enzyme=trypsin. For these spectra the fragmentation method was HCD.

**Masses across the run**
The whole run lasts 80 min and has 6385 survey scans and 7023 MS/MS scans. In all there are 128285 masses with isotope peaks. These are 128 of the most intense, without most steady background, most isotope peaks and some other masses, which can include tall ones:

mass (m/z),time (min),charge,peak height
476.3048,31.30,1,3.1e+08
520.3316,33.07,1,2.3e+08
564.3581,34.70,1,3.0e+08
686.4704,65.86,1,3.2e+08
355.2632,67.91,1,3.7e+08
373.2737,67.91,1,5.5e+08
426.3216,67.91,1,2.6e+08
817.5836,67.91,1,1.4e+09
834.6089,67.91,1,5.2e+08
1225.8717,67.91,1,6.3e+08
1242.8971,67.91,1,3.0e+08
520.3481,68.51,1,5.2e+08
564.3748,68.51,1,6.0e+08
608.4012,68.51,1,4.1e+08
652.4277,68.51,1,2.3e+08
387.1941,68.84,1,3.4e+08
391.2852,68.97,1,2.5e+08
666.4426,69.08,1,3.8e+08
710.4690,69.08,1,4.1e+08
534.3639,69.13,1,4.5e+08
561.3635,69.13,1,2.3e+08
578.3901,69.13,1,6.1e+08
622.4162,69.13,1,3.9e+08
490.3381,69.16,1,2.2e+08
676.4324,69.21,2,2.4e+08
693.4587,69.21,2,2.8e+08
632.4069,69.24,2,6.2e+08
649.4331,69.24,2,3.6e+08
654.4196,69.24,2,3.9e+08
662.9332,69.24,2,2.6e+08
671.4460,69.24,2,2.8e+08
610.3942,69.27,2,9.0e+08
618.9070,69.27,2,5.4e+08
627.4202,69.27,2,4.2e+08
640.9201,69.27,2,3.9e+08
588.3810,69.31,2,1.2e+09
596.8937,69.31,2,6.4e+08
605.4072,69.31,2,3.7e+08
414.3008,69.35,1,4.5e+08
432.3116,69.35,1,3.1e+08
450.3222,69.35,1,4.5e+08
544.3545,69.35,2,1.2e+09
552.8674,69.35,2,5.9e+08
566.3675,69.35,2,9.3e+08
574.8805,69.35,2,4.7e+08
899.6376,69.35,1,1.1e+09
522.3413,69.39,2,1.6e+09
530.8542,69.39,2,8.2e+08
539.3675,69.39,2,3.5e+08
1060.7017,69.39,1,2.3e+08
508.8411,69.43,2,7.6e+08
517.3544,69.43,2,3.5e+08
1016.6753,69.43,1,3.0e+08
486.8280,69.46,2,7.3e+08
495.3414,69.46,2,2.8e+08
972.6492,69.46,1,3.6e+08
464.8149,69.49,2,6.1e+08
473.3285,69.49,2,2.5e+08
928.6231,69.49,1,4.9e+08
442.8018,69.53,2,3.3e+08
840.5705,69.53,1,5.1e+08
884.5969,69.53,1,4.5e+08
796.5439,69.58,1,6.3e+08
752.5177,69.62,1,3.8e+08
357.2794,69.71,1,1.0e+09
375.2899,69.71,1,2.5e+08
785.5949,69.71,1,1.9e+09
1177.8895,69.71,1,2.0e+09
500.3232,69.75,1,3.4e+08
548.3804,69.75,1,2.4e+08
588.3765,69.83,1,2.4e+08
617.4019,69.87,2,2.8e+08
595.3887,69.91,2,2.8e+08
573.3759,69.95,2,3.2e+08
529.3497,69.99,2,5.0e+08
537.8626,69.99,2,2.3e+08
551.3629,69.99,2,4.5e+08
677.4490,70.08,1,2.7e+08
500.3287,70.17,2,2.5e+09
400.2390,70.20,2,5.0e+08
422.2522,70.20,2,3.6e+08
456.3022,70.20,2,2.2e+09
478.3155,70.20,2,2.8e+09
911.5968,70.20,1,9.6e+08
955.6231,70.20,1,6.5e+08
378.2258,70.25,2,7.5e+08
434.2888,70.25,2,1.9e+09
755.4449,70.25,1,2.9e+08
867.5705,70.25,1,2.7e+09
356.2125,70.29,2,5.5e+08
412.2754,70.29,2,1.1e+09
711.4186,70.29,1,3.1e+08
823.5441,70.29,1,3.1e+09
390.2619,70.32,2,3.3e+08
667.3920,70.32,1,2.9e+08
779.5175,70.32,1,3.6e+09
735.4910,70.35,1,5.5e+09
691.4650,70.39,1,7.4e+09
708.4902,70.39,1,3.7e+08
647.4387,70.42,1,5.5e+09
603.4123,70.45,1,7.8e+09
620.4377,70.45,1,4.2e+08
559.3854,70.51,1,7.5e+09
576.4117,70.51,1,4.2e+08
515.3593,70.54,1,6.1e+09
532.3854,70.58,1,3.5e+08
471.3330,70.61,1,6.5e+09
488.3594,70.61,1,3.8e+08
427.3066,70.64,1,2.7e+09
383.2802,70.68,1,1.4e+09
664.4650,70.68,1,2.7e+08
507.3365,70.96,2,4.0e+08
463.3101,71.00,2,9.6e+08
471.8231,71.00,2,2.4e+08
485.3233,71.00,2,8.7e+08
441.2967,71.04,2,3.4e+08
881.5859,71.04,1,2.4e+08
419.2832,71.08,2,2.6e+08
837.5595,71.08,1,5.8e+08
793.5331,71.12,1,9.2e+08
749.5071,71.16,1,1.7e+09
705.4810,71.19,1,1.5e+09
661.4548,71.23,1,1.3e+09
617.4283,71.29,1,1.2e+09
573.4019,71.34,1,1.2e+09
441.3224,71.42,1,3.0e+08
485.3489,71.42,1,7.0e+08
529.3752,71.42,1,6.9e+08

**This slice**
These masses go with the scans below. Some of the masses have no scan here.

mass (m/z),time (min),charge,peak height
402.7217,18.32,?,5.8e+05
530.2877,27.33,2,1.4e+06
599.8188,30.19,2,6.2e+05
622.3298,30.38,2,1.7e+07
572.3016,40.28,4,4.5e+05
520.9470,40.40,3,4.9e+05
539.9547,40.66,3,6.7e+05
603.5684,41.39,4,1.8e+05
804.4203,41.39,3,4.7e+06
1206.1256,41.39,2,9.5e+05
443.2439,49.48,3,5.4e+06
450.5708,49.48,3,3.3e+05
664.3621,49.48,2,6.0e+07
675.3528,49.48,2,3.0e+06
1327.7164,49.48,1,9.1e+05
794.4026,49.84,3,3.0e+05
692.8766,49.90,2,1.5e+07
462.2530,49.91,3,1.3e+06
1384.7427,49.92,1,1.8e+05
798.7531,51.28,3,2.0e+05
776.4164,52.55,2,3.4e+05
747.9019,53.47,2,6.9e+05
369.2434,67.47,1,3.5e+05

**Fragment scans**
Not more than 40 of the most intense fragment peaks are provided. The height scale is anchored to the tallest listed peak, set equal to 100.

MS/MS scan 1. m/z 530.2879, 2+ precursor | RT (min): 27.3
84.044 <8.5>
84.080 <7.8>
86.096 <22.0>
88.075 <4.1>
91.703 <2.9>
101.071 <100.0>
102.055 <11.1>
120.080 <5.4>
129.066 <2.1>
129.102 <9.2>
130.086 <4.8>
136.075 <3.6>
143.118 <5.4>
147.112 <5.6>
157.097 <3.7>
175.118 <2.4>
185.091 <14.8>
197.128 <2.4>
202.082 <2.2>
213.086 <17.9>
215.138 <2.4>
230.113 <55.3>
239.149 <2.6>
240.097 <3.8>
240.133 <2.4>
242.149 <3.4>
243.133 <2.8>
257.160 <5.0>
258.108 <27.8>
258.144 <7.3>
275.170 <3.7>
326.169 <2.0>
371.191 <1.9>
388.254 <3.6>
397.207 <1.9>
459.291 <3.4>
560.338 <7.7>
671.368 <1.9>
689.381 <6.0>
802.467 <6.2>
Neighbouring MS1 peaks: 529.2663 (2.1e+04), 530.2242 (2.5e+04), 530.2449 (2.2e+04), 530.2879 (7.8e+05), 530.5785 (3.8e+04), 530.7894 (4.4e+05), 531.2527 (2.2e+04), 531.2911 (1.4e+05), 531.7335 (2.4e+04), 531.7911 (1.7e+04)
Peaks accounted for:
147.112: y1
275.170: y2
388.254: y3
459.291: y4
560.338: y5
689.381: y6
802.467: y7
129.066: b1
258.108: b2
371.191: b3
129.102: y1-H2O
130.086: y1-NH3
257.160: y2-H2O
258.144: y2-NH3
671.368: y6-H2O
240.097: b2-H2O
101.071: a1
230.113: a2
215.138: internal EL-CO
242.149: internal LQ
243.133: internal EL
84.044: imm. E-H2O
84.080: imm. K-NH3
86.096: imm. L/I
102.055: imm. E
Suggested sequence: (cam)-AELETALQK 0.85

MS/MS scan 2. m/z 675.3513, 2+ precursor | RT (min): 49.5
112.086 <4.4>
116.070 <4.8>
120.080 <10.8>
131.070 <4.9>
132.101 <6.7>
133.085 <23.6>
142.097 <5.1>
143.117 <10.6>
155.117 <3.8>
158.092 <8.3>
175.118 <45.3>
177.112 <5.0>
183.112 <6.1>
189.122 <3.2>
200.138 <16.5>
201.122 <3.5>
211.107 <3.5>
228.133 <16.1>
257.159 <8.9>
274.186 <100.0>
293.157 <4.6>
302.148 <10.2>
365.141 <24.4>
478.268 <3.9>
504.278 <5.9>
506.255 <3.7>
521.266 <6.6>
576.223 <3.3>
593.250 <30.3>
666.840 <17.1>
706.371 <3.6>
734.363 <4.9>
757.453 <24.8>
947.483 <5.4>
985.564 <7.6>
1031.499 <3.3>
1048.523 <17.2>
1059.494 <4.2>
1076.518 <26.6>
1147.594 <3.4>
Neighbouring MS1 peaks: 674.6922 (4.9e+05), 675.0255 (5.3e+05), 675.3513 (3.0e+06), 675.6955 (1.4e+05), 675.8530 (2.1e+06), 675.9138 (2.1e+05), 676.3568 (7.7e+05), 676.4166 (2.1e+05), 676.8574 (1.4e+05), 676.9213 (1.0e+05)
Peaks accounted for:
175.118: y1
274.186: y2
757.453: y7
985.564: y9
228.133: b2
365.141: b3
593.250: b5
947.483: b9
1076.518: b10
158.092: y1-NH3
257.159: y2-NH3
211.107: b2-NH3
576.223: b5-NH3
1059.494: b10-NH3
200.138: a2
1048.523: a10
666.840: precursor-NH3++
112.086: imm. R-NH3
Suggested sequence: NLDLDGIIAEVR with a sodium ion in place of a proton (+21.982 Da); the site is not settled 0.90

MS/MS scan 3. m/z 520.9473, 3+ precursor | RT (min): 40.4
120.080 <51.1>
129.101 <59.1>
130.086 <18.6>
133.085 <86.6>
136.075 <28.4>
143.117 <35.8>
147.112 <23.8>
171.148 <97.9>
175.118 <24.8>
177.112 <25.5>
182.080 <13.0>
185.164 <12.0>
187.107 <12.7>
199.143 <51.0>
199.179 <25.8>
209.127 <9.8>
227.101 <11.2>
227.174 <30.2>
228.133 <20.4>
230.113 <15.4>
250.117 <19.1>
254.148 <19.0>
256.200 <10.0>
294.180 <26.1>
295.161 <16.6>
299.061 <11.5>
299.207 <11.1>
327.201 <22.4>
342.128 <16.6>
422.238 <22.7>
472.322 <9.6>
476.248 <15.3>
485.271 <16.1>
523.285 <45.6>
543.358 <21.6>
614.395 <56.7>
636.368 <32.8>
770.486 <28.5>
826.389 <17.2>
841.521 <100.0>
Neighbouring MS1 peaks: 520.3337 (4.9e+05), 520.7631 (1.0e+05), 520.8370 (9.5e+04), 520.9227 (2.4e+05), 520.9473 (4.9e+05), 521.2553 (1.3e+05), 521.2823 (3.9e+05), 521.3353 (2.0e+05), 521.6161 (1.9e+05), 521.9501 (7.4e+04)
Peaks accounted for:
147.112: y1
294.180: y2
422.238: y4
523.285: y5
636.368: y6
299.207: b3
485.271: b5
826.389: b8
129.101: y1-H2O
130.086: y1-NH3
177.112: b4-NH3++
230.113: internal TGA
342.128: internal DPE
120.080: imm. F
Suggested sequence: LKGADPEDVITGAFK 0.99

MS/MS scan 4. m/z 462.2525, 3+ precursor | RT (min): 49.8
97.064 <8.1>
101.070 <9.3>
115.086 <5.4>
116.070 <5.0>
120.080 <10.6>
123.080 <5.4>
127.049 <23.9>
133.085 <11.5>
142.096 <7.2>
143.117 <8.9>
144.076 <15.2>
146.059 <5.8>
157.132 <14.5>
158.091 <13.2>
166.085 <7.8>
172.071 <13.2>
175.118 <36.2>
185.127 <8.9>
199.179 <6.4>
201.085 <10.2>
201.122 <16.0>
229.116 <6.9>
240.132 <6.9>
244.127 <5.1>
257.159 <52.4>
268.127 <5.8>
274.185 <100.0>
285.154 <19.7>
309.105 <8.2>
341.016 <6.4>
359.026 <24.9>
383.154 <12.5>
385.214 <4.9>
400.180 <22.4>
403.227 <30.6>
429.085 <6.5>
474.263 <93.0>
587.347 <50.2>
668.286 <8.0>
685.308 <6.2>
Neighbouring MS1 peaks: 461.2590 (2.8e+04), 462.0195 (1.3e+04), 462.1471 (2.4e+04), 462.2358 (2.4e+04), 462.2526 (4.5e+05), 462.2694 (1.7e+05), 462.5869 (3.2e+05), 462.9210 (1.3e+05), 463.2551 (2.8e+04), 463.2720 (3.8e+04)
Compared with scan 2, the neutral mass is about 35.05 Da heavier. The peaks in common include that scan's y1 and y2. Moved by the same mass: that scan's b3 to 400.180.
Peaks accounted for:
175.118: y1
274.185: y2
403.227: y3
474.263: y4
587.347: y5
172.071: b1
285.154: b2
400.180: b3
685.308: b6
158.091: y1-NH3
385.214: y3-H2O
268.127: b2-NH3
383.154: b3-NH3
668.286: b6-NH3
144.076: a1
257.159: a2
157.132: internal IA-CO
185.127: internal IA
201.085: internal AE
201.122: internal LD-CO
229.116: internal LD
Suggested sequence: (cam)-NLDLDGIIAEVR 0.85

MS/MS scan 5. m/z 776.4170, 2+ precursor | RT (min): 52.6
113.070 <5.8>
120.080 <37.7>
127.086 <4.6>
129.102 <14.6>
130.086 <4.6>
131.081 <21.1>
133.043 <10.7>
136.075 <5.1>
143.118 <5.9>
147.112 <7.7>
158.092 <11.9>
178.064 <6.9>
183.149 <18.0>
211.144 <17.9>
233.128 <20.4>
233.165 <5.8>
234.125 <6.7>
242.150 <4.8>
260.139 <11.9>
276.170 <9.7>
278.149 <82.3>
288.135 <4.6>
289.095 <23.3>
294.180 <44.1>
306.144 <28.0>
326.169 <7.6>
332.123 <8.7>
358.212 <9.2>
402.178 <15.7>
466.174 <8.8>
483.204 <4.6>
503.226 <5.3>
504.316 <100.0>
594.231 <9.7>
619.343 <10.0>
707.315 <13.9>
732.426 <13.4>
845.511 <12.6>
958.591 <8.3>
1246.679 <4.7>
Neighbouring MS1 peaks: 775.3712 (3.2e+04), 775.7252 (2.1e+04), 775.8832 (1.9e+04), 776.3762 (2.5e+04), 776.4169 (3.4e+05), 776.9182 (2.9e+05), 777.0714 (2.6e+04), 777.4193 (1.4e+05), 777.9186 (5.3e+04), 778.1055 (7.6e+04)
Peaks accounted for:
147.112: y1
294.180: y2
504.316: y4
619.343: y5
732.426: y6
845.511: y7
958.591: y8
1246.679: y10
306.144: b2
466.174: b3
594.231: b4
707.315: b5
129.102: y1-H2O
130.086: y1-NH3
276.170: y2-H2O
288.135: b2-H2O
131.081: a1
278.149: a2
183.149: internal PI-CO
211.144: internal PI
242.150: internal QL
289.095: internal C(cam)Q
326.169: internal LDP
358.212: internal PIF
402.178: internal C(cam)QL
120.080: imm. F
133.043: imm. C(cam)
Suggested sequence: (cam)-TFC(cam)QLILDPIFK 0.70

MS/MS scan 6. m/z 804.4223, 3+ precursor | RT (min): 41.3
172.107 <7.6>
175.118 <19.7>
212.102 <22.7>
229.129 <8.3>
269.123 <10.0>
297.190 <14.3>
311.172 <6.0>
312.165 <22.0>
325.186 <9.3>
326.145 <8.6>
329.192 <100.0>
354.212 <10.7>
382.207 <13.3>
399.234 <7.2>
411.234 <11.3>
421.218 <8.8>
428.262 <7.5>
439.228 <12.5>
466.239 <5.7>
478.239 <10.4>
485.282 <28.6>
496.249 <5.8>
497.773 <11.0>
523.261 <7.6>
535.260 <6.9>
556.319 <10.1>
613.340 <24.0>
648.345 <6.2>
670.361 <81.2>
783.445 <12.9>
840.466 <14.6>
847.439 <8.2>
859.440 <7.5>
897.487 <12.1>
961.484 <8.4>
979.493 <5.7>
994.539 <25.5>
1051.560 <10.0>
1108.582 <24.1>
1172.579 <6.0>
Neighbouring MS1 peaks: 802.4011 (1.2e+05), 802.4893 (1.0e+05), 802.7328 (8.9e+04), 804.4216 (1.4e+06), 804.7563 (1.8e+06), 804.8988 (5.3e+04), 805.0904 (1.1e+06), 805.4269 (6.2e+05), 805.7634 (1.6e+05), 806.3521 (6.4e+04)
Peaks accounted for:
175.118: y1
329.192: y3
428.262: y4
485.282: y5
556.319: y6
613.340: y7
670.361: y8
783.445: y9
840.466: y10
897.487: y11
994.539: y12
497.773: y12++
1051.560: y13
1108.582: y14
979.493: b14
312.165: y3-NH3
411.234: y4-NH3
466.239: b7-H2O
523.261: b8-H2O
847.439: b12-H2O
961.484: b14-H2O
1172.579: b17-H2O
172.107: a3
212.102: internal GGP
269.123: internal GGPG
311.172: internal GVPG
325.186: internal LGGP
382.207: internal PGGLG
439.228: internal PGGLGG
Suggested sequence: GAAGGLGGPGGLGGPGGLGGPGGLGGAGVPGR 0.90

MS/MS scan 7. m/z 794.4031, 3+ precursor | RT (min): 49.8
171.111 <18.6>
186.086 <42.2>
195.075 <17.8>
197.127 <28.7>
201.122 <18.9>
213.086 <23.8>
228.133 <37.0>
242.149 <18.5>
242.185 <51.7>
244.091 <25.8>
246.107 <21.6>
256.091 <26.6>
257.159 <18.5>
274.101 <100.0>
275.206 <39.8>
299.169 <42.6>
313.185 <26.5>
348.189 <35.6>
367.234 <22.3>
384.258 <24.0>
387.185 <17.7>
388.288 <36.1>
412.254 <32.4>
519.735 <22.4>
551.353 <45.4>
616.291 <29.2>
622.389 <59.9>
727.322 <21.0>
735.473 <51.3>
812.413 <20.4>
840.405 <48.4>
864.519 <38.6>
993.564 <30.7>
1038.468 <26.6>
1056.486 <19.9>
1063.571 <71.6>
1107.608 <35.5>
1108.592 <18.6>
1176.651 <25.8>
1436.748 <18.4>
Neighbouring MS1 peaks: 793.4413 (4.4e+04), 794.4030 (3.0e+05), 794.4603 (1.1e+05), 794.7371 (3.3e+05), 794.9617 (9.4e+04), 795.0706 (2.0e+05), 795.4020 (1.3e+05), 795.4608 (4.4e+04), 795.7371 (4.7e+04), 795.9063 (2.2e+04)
Peaks accounted for:
275.206: y2
388.288: y3
551.353: y4
622.389: y5
735.473: y6
864.519: y7
993.564: y8
1107.608: y9
274.101: b2
387.185: b3
256.091: b2-H2O
727.322: b6-CH4SO
840.405: b7-CH4SO
246.107: a2
348.189: internal LAY
Suggested sequence: (cam)-TDLEM(ox)QIEQLNEELAYLKK 0.70

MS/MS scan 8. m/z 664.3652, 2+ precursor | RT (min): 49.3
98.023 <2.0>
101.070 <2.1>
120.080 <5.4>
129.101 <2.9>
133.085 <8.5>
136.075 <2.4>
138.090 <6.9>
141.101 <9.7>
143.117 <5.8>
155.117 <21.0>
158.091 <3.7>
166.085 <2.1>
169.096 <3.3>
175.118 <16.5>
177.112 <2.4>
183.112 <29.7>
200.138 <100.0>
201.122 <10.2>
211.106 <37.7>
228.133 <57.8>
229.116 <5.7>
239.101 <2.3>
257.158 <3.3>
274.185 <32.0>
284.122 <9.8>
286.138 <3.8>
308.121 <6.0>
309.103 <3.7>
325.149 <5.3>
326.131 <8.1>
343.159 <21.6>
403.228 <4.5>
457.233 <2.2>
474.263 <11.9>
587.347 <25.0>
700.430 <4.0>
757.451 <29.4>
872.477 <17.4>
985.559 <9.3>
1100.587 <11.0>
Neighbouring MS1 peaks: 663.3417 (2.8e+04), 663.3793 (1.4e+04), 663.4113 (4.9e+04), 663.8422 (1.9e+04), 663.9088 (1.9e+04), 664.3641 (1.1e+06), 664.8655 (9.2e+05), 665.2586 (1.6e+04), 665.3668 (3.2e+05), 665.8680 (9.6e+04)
Compared with scan 4, this peptide measures about 57.02 Da lighter. Shared peaks include that scan's y1, y2, y3, y4 and y5. Shifted by that mass: that scan's b2 to 228.133, b3 to 343.159.
Peaks accounted for:
175.118: y1
274.185: y2
403.228: y3
474.263: y4
587.347: y5
700.430: y6
757.451: y7
872.477: y8
985.559: y9
1100.587: y10
228.133: b2
343.159: b3
158.091: y1-NH3
257.158: y2-NH3
457.233: y4-NH3
211.106: b2-NH3
325.149: b3-H2O
326.131: b3-NH3
200.138: a2
201.122: internal LD-CO
229.116: internal LD
286.138: internal LDG
Suggested sequence: NLDLDGIIAEVR 0.99

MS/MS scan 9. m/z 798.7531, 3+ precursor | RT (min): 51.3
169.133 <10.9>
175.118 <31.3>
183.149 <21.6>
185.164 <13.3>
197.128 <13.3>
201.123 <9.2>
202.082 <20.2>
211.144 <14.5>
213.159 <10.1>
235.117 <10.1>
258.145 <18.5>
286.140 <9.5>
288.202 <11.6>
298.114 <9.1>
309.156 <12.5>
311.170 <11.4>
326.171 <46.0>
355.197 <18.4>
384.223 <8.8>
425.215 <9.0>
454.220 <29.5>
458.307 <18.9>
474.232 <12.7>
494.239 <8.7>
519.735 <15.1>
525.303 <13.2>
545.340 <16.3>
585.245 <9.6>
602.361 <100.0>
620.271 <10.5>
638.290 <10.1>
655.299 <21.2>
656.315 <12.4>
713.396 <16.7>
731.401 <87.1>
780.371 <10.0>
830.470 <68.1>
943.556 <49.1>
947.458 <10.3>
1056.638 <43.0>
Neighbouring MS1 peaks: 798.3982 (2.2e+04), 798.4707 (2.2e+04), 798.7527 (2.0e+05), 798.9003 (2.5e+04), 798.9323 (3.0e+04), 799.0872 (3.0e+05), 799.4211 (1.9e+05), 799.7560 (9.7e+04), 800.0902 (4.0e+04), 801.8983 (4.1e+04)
Peaks accounted for:
175.118: y1
288.202: y2
458.307: y4
545.340: y5
602.361: y6
731.401: y7
830.470: y8
943.556: y9
1056.638: y10
202.082: b2
655.299: b6
713.396: y7-H2O
947.458: b9-H2O
169.133: internal PV-CO
183.149: internal PL-CO
185.164: internal VL-CO
197.128: internal PV
211.144: internal PL
213.159: internal VL
258.145: internal SGL
286.140: internal VEG
311.170: internal PVN
326.171: internal PLD
425.215: internal PVNN
585.245: internal PVNNC(cam)
Suggested sequence: SNPLDQPVNNC(cam)VLLVEGSGLLR 0.99

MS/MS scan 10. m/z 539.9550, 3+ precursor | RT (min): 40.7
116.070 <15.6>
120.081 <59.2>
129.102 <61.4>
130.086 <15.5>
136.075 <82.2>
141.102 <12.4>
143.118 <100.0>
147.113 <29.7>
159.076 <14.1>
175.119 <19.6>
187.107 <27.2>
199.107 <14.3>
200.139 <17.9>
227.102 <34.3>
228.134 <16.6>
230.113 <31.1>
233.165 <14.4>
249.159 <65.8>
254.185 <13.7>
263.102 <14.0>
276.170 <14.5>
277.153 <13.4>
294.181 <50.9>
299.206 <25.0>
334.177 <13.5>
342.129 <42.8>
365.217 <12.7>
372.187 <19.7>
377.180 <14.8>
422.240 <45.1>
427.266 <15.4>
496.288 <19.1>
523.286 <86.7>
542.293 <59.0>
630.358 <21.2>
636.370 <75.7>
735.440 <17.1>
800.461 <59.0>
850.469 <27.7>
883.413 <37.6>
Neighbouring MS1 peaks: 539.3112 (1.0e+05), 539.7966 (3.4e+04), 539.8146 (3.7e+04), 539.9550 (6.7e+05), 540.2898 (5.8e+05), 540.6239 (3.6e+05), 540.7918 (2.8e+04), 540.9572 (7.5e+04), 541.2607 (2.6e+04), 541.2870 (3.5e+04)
Relative to scan 3, the neutral mass is about 57.02 Da heavier. Shared peaks include that scan's y1, y2, y4, y5 and y6. Shifted by that mass: that scan's b5 to 542.293, b8 to 883.413.
Peaks accounted for:
147.113: y1
294.181: y2
365.217: y3
422.240: y4
523.286: y5
636.370: y6
735.440: y7
850.469: y8
299.206: b2
427.266: b4
542.293: b5
883.413: b8
129.102: y1-H2O
130.086: y1-NH3
276.170: y2-H2O
277.153: y2-NH3
141.102: b2-H2O++
143.118: a1
159.076: internal TG
199.107: internal PE-CO
227.102: internal PE
230.113: internal TGA
342.129: internal DPE
372.187: internal KGAD
377.180: internal TGAF
120.081: imm. F
Suggested sequence: (cam)-LKGADPEDVITGAFK 0.70

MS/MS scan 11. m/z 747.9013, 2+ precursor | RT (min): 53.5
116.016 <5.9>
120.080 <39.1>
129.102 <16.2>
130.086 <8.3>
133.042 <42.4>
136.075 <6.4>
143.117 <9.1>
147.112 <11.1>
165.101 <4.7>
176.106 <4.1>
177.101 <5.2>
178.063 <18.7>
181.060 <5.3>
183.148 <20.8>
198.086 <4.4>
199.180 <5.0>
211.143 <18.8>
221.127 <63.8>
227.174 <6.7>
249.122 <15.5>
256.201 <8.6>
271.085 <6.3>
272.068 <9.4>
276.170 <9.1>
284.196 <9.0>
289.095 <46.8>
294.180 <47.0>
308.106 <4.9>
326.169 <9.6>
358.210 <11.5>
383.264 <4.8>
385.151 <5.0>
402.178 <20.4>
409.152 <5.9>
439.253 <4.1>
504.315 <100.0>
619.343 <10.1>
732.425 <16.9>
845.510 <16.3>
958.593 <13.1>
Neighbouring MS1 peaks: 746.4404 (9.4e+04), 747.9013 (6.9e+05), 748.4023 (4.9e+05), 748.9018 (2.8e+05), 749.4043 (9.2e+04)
Peaks accounted for:
147.112: y1
294.180: y2
504.315: y4
619.343: y5
732.425: y6
845.510: y7
958.593: y8
249.122: b2
409.152: b3
129.102: y1-H2O
130.086: y1-NH3
276.170: y2-H2O
221.127: a2
183.148: internal PI-CO
199.180: internal LI-CO
211.143: internal PI
227.174: internal LI
289.095: internal C(cam)Q
308.106: internal FC(cam)
326.169: internal LDP
358.210: internal PIF
402.178: internal C(cam)QL
439.253: internal ILDP
120.080: imm. F
133.042: imm. C(cam)
Suggested sequence: TFC(cam)QLILDPIFK 0.99

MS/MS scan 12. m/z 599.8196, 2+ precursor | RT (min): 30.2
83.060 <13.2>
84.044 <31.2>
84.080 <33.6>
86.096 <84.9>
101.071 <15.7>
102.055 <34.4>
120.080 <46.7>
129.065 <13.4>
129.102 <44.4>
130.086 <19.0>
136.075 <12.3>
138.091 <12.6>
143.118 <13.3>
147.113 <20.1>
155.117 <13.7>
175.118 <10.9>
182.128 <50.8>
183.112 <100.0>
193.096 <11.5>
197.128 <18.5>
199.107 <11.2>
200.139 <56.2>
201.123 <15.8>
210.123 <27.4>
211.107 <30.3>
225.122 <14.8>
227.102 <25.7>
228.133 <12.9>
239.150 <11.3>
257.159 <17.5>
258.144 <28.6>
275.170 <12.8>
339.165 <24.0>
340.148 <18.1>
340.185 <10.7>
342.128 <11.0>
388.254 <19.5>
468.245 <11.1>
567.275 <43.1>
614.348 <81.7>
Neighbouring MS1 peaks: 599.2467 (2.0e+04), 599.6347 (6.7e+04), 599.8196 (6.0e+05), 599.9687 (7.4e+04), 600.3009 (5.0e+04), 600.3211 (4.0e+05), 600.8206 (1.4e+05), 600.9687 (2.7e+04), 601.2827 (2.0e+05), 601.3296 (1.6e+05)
Peaks accounted for:
147.113: y1
275.170: y2
388.254: y3
614.348: y5
228.133: b2
129.102: y1-H2O
130.086: y1-NH3
257.159: y2-H2O
258.144: y2-NH3
210.123: b2-H2O
211.107: b2-NH3
339.165: b3-H2O
340.148: b3-NH3
567.275: b5-H2O
101.071: a1
200.139: a2
199.107: internal PE-CO
227.102: internal PE
340.185: internal PEI
342.128: internal DPE
468.245: internal PEIQ
84.044: imm. E-H2O
84.080: imm. K-NH3
86.096: imm. L/I
102.055: imm. E
Suggested sequence: QVEIDPEIQK 0.99

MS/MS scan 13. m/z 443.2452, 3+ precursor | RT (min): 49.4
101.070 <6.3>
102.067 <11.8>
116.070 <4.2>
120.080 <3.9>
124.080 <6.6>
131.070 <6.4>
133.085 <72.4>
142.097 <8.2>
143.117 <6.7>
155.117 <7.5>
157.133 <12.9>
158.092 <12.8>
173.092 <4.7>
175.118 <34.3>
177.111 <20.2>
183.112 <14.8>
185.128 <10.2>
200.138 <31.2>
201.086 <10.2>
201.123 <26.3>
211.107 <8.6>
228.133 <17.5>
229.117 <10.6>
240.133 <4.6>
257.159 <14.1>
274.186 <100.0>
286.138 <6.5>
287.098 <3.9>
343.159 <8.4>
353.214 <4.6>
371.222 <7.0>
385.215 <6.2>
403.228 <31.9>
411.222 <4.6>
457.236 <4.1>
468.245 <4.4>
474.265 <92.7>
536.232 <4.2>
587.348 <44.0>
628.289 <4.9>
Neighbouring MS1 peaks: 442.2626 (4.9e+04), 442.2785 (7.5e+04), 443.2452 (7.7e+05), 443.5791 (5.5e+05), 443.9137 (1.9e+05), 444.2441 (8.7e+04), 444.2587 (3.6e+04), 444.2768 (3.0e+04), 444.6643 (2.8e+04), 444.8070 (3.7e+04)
The same neutral mass as scan 8, at another charge and at about the same time. Shared peaks include that scan's b2, b3, y1, y2, y3, y4 and y5.
Peaks accounted for:
175.118: y1
274.186: y2
403.228: y3
474.265: y4
587.348: y5
228.133: b2
343.159: b3
628.289: b6
158.092: y1-NH3
257.159: y2-NH3
385.215: y3-H2O
457.236: y4-NH3
211.107: b2-NH3
200.138: a2
157.133: internal IA-CO
173.092: internal AE-CO
185.128: internal IA
201.086: internal AE
201.123: internal LD-CO
229.117: internal LD
286.138: internal LDG
Suggested sequence: NLDLDGIIAEVR 0.99

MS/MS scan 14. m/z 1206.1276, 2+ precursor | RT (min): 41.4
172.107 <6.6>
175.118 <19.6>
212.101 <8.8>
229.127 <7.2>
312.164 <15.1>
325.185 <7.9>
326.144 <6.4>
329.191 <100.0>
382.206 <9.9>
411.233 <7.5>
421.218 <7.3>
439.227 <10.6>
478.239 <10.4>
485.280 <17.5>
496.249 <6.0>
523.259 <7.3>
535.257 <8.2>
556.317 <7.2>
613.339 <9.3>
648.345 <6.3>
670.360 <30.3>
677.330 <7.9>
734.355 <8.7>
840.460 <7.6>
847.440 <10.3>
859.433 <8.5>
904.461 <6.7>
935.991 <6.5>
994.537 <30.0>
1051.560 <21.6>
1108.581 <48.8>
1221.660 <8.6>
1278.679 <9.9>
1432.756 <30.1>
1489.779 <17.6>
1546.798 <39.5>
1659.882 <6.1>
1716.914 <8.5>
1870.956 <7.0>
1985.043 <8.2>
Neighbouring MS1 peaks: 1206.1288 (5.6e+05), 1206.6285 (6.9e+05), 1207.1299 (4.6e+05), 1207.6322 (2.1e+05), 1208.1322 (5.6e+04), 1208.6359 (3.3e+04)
Same neutral mass as scan 6, at another charge and at about the same time. Recurring here: scan 6's y5, y6, y7, y8, y10, y12, y13 and y14.
Peaks accounted for:
175.118: y1
329.191: y3
485.280: y5
556.317: y6
613.339: y7
670.360: y8
840.460: y10
994.537: y12
1051.560: y13
1108.581: y14
1221.660: y15
1278.679: y16
1432.756: y18
1489.779: y19
1546.798: y20
1659.882: y21
1716.914: y22
935.991: y24++
312.164: y3-NH3
411.233: y4-NH3
523.259: b8-H2O
677.330: b10-H2O
734.355: b11-H2O
847.440: b12-H2O
904.461: b13-H2O
172.107: a3
212.101: internal GGP
325.185: internal LGGP
382.206: internal PGGLG
439.227: internal PGGLGG
Suggested sequence: GAAGGLGGPGGLGGPGGLGGPGGLGGAGVPGR 0.99

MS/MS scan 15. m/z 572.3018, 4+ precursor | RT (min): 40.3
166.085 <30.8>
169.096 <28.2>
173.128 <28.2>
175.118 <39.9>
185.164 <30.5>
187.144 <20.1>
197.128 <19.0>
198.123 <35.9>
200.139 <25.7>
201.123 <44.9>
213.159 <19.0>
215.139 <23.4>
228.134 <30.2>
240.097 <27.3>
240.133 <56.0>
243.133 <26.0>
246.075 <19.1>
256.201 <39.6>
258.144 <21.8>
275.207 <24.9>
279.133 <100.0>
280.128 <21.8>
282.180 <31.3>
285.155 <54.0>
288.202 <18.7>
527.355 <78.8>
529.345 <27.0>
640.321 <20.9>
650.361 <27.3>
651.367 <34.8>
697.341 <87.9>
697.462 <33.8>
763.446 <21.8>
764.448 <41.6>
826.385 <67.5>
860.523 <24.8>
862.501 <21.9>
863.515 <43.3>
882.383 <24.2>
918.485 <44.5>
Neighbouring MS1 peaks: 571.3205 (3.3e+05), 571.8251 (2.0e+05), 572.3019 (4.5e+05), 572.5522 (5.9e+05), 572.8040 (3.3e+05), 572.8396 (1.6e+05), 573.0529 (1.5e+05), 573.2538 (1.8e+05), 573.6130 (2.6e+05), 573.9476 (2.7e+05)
Peaks accounted for: none
Suggested sequence: not identified

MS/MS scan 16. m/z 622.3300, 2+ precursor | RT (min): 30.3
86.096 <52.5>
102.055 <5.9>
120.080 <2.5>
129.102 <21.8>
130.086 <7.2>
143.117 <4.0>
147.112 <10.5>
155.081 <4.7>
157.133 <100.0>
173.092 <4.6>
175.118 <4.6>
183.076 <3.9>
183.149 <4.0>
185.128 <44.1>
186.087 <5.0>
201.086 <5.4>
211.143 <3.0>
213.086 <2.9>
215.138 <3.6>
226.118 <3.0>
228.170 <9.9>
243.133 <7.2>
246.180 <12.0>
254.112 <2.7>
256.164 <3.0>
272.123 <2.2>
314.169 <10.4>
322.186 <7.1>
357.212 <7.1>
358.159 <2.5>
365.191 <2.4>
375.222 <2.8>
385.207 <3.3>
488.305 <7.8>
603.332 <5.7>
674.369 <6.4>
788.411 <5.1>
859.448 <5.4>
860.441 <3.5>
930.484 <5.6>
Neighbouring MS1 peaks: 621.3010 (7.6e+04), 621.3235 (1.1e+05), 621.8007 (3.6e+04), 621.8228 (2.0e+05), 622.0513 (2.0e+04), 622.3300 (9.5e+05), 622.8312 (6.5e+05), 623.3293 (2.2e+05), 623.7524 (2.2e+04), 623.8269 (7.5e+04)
Peaks accounted for:
147.112: y1
246.180: y2
375.222: y3
488.305: y4
603.332: y5
674.369: y6
788.411: y7
859.448: y8
930.484: y9
185.128: b2
314.169: b3
385.207: b4
129.102: y1-H2O
130.086: y1-NH3
228.170: y2-H2O
357.212: y3-H2O
157.133: a2
173.092: internal EA-CO
183.076: internal EA-H2O
186.087: internal AN
201.086: internal EA
215.138: internal LE-CO
243.133: internal LE
254.112: internal EAA-H2O
272.123: internal EAA
358.159: internal DLE
86.096: imm. L/I
102.055: imm. E
Suggested sequence: ALEAANADLEVK 0.60 / ALEAANGELEVK 0.40
Different peptides fit this precursor.

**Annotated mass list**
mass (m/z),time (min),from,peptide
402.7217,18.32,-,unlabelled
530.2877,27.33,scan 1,(cam)-AELETALQK
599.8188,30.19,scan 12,QVEIDPEIQK
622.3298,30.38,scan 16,ALEAANADLEVK (uncertain)
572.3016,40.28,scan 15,unlabelled
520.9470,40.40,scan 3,LKGADPEDVITGAFK
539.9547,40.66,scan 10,(cam)-LKGADPEDVITGAFK (uncertain)
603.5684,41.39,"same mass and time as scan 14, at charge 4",GAAGGLGGPGGLGGPGGLGGPGGLGGAGVPGR
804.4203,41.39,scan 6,GAAGGLGGPGGLGGPGGLGGPGGLGGAGVPGR
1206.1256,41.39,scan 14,GAAGGLGGPGGLGGPGGLGGPGGLGGAGVPGR
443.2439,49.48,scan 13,NLDLDGIIAEVR
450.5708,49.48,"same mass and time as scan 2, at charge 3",NLDLDGIIAEVR with a sodium ion in place of a proton (+21.982 Da) (unlocalised)
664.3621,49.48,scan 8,NLDLDGIIAEVR
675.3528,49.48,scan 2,"NLDLDGIIAEVR plus a sodium ion in place of a proton (+21.982 Da), site not determined"
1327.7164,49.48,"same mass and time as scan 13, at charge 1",NLDLDGIIAEVR
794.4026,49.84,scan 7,(cam)-TDLEM(ox)QIEQLNEELAYLKK (uncertain)
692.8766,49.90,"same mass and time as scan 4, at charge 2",(cam)-NLDLDGIIAEVR
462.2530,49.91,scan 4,(cam)-NLDLDGIIAEVR
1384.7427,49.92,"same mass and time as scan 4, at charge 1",(cam)-NLDLDGIIAEVR
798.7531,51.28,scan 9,SNPLDQPVNNC(cam)VLLVEGSGLLR
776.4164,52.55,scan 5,(cam)-TFC(cam)QLILDPIFK (uncertain)
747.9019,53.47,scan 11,TFC(cam)QLILDPIFK
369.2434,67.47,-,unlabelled